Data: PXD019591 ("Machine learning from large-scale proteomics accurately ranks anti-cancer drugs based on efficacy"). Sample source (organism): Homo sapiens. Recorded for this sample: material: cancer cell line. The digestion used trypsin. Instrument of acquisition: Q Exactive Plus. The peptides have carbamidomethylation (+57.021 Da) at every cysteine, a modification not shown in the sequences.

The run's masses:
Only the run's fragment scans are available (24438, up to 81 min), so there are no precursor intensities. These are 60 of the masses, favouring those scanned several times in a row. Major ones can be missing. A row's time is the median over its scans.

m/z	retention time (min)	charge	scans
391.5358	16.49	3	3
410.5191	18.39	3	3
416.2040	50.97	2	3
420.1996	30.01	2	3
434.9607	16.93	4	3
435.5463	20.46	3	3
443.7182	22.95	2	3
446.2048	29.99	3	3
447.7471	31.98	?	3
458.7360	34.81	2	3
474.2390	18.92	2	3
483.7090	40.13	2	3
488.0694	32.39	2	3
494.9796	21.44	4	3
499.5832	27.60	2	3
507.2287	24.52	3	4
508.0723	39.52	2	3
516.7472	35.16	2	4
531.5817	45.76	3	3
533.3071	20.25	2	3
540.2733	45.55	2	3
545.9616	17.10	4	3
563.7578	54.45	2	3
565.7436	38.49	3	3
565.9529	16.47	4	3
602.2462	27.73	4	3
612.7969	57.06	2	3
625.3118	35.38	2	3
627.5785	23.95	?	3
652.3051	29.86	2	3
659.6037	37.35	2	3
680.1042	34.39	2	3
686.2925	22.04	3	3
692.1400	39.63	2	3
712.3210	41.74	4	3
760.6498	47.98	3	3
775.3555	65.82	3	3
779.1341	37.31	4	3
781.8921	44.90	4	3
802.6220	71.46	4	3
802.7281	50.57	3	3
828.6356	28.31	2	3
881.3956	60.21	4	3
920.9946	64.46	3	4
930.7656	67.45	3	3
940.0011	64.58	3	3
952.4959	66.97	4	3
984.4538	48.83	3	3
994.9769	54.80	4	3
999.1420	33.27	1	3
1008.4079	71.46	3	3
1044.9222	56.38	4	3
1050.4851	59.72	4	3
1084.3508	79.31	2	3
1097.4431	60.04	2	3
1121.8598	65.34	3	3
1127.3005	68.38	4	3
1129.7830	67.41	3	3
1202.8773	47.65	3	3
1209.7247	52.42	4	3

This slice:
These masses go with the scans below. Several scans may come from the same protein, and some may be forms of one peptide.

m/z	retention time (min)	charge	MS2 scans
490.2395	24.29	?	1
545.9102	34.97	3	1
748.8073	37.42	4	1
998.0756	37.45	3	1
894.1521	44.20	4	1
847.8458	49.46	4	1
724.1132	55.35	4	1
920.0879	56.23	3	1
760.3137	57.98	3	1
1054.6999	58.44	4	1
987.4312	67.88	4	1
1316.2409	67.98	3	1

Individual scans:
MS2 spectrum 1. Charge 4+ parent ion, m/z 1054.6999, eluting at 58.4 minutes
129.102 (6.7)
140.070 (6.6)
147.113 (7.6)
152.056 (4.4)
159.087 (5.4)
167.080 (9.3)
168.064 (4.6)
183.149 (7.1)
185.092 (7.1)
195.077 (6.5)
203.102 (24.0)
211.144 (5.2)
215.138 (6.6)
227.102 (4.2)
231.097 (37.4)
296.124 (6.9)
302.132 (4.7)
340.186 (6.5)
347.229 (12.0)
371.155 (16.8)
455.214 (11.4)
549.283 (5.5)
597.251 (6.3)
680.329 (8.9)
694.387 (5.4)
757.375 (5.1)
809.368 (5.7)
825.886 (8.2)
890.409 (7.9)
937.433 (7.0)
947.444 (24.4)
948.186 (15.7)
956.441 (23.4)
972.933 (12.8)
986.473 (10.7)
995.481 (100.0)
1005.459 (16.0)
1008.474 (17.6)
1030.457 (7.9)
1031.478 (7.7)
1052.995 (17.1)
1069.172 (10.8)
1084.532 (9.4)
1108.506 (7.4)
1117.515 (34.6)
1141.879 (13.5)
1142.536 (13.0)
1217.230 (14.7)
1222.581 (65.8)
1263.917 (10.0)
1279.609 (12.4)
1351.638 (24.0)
Best candidate: TEAS[Phospho]PESMLS[Phospho]PSHGSNPIEDPLEAETQHKFEMSDSLK
Confidence: moderate, 70%
Also possible: TEAS[Phospho]PES[Phospho]MLSPSHGSNPIEDPLEAETQHKFEMSDSLK, very low, 15%; TEAS[Phospho]PESMLSPS[Phospho]HGSNPIEDPLEAETQHKFEMSDSLK, very low, 5%
Matched peaks for the first candidate:
129.10  y1-H2O
147.11  y1
167.08  internal PS-H2O
183.15  internal PI-CO
185.09  internal PS
203.10  a2
211.14  internal PI
227.10  internal PE
231.10  b2
302.13  b3
340.19  internal PIE
347.23  y3
371.16  b4-H3PO4
455.21  internal PIED
549.28  y5
597.25  b6-H3PO4
680.33  y6
809.37  y7
825.89  y14++
890.41  y15++
956.44  y8
986.47  y17-H2O++
995.48  y17++
1008.47  y27+++
1053.00  y18++
1084.53  y9
1108.51  y19-H2O++
1117.52  y19++
1222.58  y21++
1279.61  y22++
1351.64  y24++

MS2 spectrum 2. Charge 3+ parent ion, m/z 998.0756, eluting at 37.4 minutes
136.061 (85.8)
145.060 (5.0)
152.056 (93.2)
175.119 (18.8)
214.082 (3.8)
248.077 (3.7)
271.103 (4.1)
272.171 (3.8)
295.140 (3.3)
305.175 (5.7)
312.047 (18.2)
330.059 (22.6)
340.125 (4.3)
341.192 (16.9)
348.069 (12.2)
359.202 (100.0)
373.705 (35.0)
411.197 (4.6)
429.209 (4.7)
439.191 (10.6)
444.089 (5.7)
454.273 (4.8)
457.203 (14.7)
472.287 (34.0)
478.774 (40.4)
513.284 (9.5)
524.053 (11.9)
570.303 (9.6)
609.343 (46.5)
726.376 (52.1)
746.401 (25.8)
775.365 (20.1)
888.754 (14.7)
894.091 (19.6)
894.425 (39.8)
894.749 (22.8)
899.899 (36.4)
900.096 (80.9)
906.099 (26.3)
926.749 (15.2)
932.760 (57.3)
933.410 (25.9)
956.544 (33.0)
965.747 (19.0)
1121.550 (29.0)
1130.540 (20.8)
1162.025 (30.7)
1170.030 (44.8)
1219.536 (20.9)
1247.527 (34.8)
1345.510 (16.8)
Best candidate: SGS[Phospho]GSVGNGSSRYS[Phospho]PSQNS[Phospho]PIHHIPSR
Confidence: very low, 20%
Also possible: SGSGS[Phospho]VGNGSSRYS[Phospho]PSQNS[Phospho]PIHHIPSR, very low, 20%; S[Phospho]GSGSVGNGSSRYS[Phospho]PSQNS[Phospho]PIHHIPSR, very low, 5%; SGSGSVGNGS[Phospho]SRYS[Phospho]PSQNS[Phospho]PIHHIPSR, very low, 5%; anything else, low, 50%
Matched peaks for the first candidate:
145.06  b2
175.12  y1
214.08  b3-H3PO4
271.10  b4-H3PO4
305.18  y5++
341.19  y3-H2O
359.20  y3
373.71  y6++
454.27  y4-H2O
457.20  b6-H3PO4
472.29  y4
478.77  y8++
513.28  y9-H3PO4++
570.30  y10-H3PO4++
609.34  y5
726.38  y13-H3PO4++
746.40  y6
775.37  y13++
956.54  y8
1219.54  y21++
1345.51  b14-H3PO4

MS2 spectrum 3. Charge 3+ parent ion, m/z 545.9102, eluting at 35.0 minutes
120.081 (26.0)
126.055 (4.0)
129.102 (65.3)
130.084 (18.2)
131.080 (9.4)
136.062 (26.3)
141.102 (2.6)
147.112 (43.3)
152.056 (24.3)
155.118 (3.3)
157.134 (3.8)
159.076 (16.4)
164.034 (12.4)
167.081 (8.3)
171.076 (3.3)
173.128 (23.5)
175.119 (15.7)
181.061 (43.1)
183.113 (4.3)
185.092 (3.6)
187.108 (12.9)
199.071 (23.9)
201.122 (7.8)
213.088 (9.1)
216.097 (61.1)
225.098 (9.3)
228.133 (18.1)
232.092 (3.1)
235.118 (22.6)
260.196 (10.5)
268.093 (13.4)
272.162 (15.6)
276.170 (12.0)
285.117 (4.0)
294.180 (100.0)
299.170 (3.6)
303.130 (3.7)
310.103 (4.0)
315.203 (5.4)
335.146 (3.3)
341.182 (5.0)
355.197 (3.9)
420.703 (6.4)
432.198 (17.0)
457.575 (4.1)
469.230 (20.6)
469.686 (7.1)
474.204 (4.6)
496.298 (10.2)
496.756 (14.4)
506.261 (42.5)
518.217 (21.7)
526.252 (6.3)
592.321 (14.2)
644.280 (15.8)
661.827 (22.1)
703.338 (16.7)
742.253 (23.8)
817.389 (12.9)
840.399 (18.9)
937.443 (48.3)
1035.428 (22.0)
Best candidate: SQSALNPHQS[Phospho]PDFK
Confidence: very high, 99%
Also possible: none close
Matched peaks:
120.08  Imm-F
129.10  y1-H2O
130.08  y1-NH3
131.08  internal SA-CO
147.11  y1
159.08  internal SA
185.09  internal PD-CO
199.07  b2-NH3
213.09  internal PD
216.10  b2
228.13  internal LN
235.12  internal PH
272.16  internal SAL
276.17  y2-H2O
285.12  b3-H2O
294.18  y2
299.17  internal ALN
303.13  b3
420.70  y7-H3PO4++
469.23  y8-H3PO4++
506.26  y4
518.22  y8++
526.25  y9-H3PO4++
661.83  y12-H3PO4++
703.34  y6-H3PO4
742.25  internal PHQS[Phospho]PD
817.39  b8-H2O
840.40  y7-H3PO4
937.44  y8-H3PO4
1035.43  y8

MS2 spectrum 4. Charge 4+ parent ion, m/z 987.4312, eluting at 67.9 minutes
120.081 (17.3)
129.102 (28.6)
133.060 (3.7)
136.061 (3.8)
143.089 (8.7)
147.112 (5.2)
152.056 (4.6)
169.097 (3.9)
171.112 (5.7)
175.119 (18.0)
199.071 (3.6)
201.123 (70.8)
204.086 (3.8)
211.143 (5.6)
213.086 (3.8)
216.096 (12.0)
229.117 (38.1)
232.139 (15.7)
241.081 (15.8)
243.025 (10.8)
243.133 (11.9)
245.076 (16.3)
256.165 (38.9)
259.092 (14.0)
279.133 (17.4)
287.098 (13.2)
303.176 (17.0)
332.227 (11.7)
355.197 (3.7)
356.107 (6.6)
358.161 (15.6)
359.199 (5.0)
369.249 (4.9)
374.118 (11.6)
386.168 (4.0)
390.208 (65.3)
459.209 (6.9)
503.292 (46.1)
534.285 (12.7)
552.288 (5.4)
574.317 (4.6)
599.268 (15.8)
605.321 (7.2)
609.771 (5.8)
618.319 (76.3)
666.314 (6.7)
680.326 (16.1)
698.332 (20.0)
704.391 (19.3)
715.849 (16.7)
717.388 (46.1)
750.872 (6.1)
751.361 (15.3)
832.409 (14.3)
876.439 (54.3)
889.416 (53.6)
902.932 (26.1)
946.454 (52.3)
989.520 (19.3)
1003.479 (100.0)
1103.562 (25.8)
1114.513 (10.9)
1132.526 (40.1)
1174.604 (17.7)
Best candidate: DLETGT[Phospho]VLFEIAKPCVSDQEEDEEEGGGDVDISAGR
Confidence: moderate, 70%
Also possible: DLETGTVLFEIAKPCVS[Phospho]DQEEDEEEGGGDVDISAGR, very low, 15%; anything else, very low, 15%
Matched peaks for the first candidate:
120.08  Imm-F
175.12  y1
201.12  a2
216.10  internal SAG
229.12  b2
232.14  y2
241.08  internal EE-H2O
243.13  internal LE
245.08  internal ED
259.09  internal EE
287.10  internal GGGD
303.18  y3
356.11  internal EED-H2O
358.16  b3
359.20  y7++
374.12  internal EED
390.21  y4
459.21  b4
503.29  y5
599.27  b6-H3PO4
618.32  y6
698.33  b7-H3PO4
717.39  y7
832.41  y8
946.45  y10
1003.48  y11
1114.51  y12-H2O
1132.53  y12

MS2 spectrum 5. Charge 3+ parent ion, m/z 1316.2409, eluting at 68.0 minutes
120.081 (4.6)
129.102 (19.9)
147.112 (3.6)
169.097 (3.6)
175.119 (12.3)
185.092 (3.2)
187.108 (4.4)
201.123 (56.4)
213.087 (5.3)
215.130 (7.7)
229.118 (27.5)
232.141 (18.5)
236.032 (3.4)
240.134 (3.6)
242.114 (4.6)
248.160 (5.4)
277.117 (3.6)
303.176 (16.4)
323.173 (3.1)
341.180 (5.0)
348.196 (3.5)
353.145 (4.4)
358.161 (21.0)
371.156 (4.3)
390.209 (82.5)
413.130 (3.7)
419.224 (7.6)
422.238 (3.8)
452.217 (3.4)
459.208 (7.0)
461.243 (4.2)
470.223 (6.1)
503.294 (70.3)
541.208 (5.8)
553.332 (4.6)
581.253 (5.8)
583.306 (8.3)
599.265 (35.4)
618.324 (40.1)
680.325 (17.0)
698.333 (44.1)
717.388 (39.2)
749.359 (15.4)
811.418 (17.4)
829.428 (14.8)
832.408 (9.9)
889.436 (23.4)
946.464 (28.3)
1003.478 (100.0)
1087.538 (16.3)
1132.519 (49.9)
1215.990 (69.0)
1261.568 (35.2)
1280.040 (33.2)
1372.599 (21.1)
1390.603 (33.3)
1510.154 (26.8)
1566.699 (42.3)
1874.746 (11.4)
Best candidate: DLETGTVLFEIAKPCVS[Phospho]DQEEDEEEGGGDVDISAGR
Confidence: high, 90%
Also possible: DLETGT[Phospho]VLFEIAKPCVSDQEEDEEEGGGDVDISAGR, very low, 5%
Matched peaks for the first candidate:
120.08  Imm-F
175.12  y1
201.12  a2
229.12  b2
232.14  y2
277.12  internal FE
303.18  y3
358.16  b3
390.21  y4
459.21  b4
503.29  y5
599.27  b6-H2O
618.32  y6
698.33  b7-H2O
717.39  y7
811.42  b8-H2O
829.43  b8
832.41  y8
889.44  y9
946.46  y10
1003.48  y11
1087.54  b10-H2O
1132.52  y12
1261.57  y13
1372.60  y14-H2O
1390.60  y14
1874.75  y18-NH3

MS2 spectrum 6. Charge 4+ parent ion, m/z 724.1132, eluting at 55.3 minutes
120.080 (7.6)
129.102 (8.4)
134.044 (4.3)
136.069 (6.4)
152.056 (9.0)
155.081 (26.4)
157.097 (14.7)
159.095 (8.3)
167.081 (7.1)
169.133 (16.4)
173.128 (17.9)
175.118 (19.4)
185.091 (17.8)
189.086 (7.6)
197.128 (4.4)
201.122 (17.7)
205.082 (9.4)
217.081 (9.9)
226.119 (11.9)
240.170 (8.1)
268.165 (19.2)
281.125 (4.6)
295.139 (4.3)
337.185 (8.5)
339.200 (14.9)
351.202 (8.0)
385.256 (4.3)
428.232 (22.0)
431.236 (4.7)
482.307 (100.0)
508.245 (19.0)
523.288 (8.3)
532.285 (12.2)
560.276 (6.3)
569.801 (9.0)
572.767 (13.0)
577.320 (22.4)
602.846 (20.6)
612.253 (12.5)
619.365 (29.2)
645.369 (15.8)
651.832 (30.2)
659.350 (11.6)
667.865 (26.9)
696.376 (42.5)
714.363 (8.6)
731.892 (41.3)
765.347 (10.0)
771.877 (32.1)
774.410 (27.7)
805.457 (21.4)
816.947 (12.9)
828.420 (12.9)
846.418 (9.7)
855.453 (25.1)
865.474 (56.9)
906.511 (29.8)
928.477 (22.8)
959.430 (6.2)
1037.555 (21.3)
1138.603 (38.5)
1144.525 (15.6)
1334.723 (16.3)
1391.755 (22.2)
Best candidate: TVQS[Phospho]PNSSVPSPGLAGPVTMTSVHPPIR
Confidence: moderate, 65%
Also possible: TVQSPNSSVPS[Phospho]PGLAGPVTMTSVHPPIR, very low, 15%; TVQSPNSS[Phospho]VPSPGLAGPVTMTSVHPPIR, very low, 10%; TVQSPNS[Phospho]SVPSPGLAGPVTMTSVHPPIR, very low, 5%
Matched peaks for the first candidate:
155.08  internal PG
157.10  internal PS-CO
167.08  internal PS-H2O
169.13  internal VP-CO
173.13  a2
175.12  y1
185.09  internal PS
189.09  internal TS
197.13  internal VP
201.12  b2
226.12  internal AGP
268.17  internal PGL
339.20  internal PGLA
385.26  y3
431.24  internal VHPP
482.31  y4
523.29  internal PSPGLA
569.80  y10++
577.32  y17+++
619.37  y5
659.35  y12-NH3++
667.87  y12++
696.38  y13++
731.89  y14++
805.46  y7
816.95  y16++
865.47  y17++
906.51  y8
1037.56  y9
1138.60  y10
1334.72  y12
1391.76  y13

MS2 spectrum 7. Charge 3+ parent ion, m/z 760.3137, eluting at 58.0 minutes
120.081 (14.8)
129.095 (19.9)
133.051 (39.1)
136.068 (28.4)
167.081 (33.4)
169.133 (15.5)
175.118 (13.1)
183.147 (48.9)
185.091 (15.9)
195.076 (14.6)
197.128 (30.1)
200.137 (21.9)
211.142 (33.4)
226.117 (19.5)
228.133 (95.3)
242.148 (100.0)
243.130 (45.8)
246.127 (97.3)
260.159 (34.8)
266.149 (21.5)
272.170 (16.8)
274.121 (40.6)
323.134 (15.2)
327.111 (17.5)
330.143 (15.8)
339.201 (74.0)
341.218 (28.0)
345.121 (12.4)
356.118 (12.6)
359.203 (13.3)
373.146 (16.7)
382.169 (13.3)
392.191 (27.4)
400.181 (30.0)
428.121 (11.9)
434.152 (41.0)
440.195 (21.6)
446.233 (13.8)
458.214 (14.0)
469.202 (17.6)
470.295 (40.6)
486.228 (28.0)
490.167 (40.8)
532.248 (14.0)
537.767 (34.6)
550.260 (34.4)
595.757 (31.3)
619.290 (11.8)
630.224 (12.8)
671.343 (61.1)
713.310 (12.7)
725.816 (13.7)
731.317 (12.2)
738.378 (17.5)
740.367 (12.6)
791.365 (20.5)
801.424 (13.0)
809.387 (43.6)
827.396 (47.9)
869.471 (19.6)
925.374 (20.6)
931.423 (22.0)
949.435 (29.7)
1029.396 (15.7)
Best candidate: CICPSLPYS[Phospho]PVSS[Phospho]PQSSPR
Confidence: high, 95%
Also possible: none close
Matched peaks:
175.12  y1
246.13  a2
272.17  y2
274.12  b2
327.11  internal CPS-H2O
345.12  internal CPS
359.20  y3
400.18  internal PQSS
428.12  internal PYS[Phospho]
434.15  b3
446.23  y4
595.76  y11-H3PO4++
671.34  y6
713.31  b6-H2O
725.82  y13-H3PO4++
731.32  b6
740.37  y7-H3PO4
827.40  y8-H3PO4
925.37  y8

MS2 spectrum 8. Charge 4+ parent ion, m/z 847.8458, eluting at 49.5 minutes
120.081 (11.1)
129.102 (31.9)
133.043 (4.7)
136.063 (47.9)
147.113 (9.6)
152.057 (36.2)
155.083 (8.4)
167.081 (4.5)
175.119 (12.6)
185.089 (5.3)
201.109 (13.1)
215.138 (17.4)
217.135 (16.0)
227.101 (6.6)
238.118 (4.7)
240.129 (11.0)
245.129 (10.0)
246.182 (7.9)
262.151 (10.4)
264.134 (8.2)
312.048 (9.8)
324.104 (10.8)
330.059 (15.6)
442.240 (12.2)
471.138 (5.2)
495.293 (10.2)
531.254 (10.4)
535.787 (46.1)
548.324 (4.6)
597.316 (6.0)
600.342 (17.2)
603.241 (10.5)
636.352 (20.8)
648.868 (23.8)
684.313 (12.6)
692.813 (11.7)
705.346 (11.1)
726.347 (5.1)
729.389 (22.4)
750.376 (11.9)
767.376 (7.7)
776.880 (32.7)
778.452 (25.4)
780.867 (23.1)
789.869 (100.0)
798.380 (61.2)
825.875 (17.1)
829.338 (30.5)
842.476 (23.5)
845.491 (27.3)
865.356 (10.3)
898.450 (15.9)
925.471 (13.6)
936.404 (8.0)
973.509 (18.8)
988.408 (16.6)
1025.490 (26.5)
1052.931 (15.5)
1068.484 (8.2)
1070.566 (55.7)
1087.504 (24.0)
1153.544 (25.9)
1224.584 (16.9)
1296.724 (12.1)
Best candidate: S[Phospho]PHS[Phospho]PSPIAT[Phospho]PPSQSSSCSDAPMLSTVHSAK
Confidence: moderate, 65%
Also possible: S[Phospho]PHSPS[Phospho]PIAT[Phospho]PPSQSSSCSDAPMLSTVHSAK, very low, 15%; SPHS[Phospho]PS[Phospho]PIAT[Phospho]PPSQSSSCSDAPMLSTVHSAK, very low, 5%; anything else, very low, 15%
Matched peaks for the first candidate:
129.10  y1-H2O
133.04  Imm-C(cam)
147.11  y1
167.08  b2-H3PO4
262.15  y5-H2O++
442.24  y4
471.14  b4-H3PO4
535.79  y10++
729.39  y7
842.48  y8
865.36  b8-H3PO4
936.40  b9-H3PO4
973.51  y9
1070.57  y10
1087.50  y21++

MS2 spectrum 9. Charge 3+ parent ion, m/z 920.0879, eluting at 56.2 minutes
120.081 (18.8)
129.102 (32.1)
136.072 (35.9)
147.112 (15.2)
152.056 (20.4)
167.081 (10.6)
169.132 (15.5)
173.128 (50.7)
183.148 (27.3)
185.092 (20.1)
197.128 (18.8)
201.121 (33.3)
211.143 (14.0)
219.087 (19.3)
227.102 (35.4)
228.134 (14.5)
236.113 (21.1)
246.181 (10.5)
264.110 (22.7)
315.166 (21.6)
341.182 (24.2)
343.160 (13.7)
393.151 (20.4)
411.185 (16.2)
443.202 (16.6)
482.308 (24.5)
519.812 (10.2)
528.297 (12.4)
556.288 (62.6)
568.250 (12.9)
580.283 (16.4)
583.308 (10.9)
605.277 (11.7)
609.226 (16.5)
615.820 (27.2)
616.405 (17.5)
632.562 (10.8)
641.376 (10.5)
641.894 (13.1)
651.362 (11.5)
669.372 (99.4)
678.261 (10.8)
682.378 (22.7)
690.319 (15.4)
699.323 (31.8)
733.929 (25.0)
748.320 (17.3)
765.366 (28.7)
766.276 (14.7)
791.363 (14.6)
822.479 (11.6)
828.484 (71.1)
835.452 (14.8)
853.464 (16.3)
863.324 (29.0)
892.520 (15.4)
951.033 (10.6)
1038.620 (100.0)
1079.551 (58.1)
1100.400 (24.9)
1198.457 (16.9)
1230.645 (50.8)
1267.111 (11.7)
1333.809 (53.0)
Best candidate: SFAHLLPSPEPSPEGSYVGQHS[Phospho]QGLG
Confidence: high, 85%
Also possible: anything else, very low, 15%
Matched peaks:
120.08  Imm-F
228.13  y3-H2O
411.19  internal PSPE
443.20  b4
556.29  b5
580.28  y6-H3PO4
641.38  a6
651.36  b6-H2O
669.37  b6
678.26  y6
699.32  y14-H3PO4++
748.32  y14++
765.37  y8-H3PO4
791.36  y16-H3PO4++
835.45  b8-H2O
853.46  b8
863.32  y8
1079.55  b10

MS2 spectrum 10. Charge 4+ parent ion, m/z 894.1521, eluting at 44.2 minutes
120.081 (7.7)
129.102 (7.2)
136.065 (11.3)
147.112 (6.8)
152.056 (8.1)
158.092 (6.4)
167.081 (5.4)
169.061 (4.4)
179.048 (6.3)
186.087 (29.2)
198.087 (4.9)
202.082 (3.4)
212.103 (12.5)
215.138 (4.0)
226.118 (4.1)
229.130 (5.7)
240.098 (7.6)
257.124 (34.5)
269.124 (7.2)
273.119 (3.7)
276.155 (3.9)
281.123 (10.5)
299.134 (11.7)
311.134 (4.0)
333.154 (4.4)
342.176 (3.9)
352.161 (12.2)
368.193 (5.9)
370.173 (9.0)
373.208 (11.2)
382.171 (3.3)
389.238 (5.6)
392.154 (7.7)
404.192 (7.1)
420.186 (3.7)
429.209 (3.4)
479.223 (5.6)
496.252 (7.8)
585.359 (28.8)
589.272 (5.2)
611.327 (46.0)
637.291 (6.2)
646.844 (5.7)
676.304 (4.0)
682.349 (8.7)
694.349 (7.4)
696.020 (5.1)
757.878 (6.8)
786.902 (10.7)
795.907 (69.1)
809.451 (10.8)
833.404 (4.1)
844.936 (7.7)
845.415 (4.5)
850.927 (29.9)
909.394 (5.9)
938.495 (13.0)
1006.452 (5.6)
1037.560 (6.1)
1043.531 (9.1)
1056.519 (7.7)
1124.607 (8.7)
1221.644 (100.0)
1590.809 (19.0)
Best candidate: NAAFGQSGGAGSDSNS[Phospho]PGNVQPNSAPSVESHPVLEK
Confidence: moderate, 65%
Also possible: NAAFGQSGGAGSDS[Phospho]NSPGNVQPNSAPSVESHPVLEK, very low, 10%; NAAFGQSGGAGS[Phospho]DSNSPGNVQPNSAPSVESHPVLEK, very low, 10%
Matched peaks for the first candidate:
120.08  Imm-F
129.10  y1-H2O
147.11  y1
158.09  a2
169.06  b2-NH3
186.09  b2
202.08  internal SN
212.10  internal PN
226.12  internal QP
229.13  a3
240.10  b3-NH3
257.12  b3
269.12  internal PGN
273.12  internal GQS
276.16  y2
281.12  internal PNS-H2O
299.13  internal PNS
333.15  internal FGQ
342.18  internal NVQ
368.19  internal PGNV
370.17  internal PNSA
389.24  y3
404.19  b4
420.19  internal FGQS
496.25  internal PGNVQ
585.36  y5
589.27  b6
611.33  y11++
637.29  internal PSVESH
646.84  y12++
676.30  b7
696.02  y20+++
786.90  y15-H2O++
795.91  y15++
809.45  y7
850.93  y16-H2O++
938.50  y8
1037.56  y9
1043.53  y20++
1221.64  y11
1590.81  y15

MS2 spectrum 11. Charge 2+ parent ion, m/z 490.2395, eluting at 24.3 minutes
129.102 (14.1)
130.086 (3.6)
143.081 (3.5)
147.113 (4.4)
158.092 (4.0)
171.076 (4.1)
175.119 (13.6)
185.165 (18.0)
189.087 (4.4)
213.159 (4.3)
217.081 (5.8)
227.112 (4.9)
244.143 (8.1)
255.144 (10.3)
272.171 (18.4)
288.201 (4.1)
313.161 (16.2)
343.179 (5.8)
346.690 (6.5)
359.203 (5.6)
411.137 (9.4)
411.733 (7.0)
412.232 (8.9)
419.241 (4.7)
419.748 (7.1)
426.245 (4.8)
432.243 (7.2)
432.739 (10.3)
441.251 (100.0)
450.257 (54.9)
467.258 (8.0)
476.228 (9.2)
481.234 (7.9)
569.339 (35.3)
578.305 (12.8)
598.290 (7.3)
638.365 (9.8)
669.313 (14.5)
Best candidate: SRS[Phospho]PLSPR
Confidence: very high, 99%
Also possible: none close
Matched peaks:
158.09  y1-NH3
175.12  y1
227.11  b2-NH3
244.14  b2
255.14  y2-NH3
272.17  y2
313.16  b3-H3PO4
359.20  y3
411.14  b3
441.25  precursor-H3PO4++
481.23  precursor-H2O++
569.34  y5
638.37  y6-H3PO4

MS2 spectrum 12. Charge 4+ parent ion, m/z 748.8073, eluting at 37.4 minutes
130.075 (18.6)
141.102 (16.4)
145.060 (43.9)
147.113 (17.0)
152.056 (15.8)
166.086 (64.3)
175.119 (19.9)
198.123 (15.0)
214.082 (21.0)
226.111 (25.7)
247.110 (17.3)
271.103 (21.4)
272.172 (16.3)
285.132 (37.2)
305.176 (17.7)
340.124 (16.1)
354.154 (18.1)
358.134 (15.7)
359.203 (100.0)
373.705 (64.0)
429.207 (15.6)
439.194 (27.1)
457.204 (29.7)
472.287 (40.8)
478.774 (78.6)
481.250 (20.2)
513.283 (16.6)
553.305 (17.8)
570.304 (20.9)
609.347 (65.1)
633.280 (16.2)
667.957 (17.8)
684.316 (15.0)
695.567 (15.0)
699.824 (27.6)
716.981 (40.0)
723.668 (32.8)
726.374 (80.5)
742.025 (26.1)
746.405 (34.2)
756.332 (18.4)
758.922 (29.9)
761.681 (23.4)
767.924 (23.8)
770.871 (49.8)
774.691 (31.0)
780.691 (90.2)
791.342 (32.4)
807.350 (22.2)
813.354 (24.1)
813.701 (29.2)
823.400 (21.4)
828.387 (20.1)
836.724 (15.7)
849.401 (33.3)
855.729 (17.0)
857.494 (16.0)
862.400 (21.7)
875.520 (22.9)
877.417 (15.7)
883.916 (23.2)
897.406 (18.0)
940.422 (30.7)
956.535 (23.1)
Best candidate: no peptide assigned

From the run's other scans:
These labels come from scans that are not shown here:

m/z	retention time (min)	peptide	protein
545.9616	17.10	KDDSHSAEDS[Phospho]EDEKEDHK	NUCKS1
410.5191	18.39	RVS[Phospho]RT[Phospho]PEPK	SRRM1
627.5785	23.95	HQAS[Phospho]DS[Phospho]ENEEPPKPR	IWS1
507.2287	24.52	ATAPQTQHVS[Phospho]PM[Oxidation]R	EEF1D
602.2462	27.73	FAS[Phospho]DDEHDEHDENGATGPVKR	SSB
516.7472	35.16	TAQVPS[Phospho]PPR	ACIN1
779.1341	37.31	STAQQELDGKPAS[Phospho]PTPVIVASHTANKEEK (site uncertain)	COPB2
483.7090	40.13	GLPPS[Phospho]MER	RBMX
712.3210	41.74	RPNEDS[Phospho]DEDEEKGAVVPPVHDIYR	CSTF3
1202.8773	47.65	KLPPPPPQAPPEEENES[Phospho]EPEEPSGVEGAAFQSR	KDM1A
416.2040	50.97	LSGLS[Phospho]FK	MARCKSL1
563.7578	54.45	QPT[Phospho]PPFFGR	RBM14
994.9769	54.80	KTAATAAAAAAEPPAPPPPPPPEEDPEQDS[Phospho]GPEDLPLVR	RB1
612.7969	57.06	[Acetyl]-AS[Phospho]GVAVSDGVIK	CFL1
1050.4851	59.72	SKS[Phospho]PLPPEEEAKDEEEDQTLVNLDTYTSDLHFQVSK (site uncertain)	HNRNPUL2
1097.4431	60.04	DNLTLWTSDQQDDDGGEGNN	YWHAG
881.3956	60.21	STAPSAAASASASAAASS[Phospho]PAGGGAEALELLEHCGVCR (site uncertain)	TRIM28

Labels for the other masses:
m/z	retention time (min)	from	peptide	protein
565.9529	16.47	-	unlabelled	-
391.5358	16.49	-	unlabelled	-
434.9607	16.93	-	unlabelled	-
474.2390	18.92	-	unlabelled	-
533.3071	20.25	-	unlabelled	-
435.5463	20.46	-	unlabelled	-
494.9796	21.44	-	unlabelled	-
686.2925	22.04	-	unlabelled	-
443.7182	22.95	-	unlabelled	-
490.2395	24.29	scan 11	SRS[Phospho]PLSPR	NSMCE4A
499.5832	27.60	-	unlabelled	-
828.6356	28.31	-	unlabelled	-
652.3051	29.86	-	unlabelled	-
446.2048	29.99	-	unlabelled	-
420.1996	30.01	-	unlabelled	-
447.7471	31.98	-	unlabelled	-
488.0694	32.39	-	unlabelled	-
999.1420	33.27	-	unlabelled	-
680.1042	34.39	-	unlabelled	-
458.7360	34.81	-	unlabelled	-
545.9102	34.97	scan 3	SQSALNPHQS[Phospho]PDFK	MAP3K20
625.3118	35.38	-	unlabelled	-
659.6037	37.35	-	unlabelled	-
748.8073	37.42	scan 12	unlabelled	-
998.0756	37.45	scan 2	SGS[Phospho]GSVGNGSSRYS[Phospho]PSQNS[Phospho]PIHHIPSR (only a guess)	BCLAF1, if the peptide is right
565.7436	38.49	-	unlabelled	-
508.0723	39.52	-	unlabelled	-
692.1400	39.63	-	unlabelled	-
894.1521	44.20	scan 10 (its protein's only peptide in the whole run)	NAAFGQSGGAGSDSNS[Phospho]PGNVQPNSAPSVESHPVLEK (site uncertain)	YTHDF1 (rests on one peptide)
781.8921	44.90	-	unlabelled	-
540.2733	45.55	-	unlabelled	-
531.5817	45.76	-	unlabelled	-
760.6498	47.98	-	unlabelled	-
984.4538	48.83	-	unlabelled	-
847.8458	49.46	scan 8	S[Phospho]PHS[Phospho]PSPIAT[Phospho]PPSQSSSCSDAPMLSTVHSAK (site uncertain)	BCLAF1
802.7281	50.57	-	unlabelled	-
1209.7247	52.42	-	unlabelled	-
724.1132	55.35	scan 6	TVQS[Phospho]PNSSVPSPGLAGPVTMTSVHPPIR (site uncertain)	TRIM24
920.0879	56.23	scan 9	SFAHLLPSPEPSPEGSYVGQHS[Phospho]QGLG	RAVER1
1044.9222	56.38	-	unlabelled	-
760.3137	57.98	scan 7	CICPSLPYS[Phospho]PVSS[Phospho]PQSSPR	CAMKK2
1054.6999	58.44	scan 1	TEAS[Phospho]PESMLS[Phospho]PSHGSNPIEDPLEAETQHKFEMSDSLK (site uncertain)	BRD8 (or a close relative)
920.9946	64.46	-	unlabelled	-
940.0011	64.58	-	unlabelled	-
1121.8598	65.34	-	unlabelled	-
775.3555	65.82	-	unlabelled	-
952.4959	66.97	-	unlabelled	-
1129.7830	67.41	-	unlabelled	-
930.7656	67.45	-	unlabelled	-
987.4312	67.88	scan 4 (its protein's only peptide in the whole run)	DLETGT[Phospho]VLFEIAKPCVSDQEEDEEEGGGDVDISAGR (site uncertain)	UNC119B (rests on one peptide)
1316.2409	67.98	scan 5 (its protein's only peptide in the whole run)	DLETGTVLFEIAKPCVS[Phospho]DQEEDEEEGGGDVDISAGR (site uncertain)	UNC119B (rests on one peptide)
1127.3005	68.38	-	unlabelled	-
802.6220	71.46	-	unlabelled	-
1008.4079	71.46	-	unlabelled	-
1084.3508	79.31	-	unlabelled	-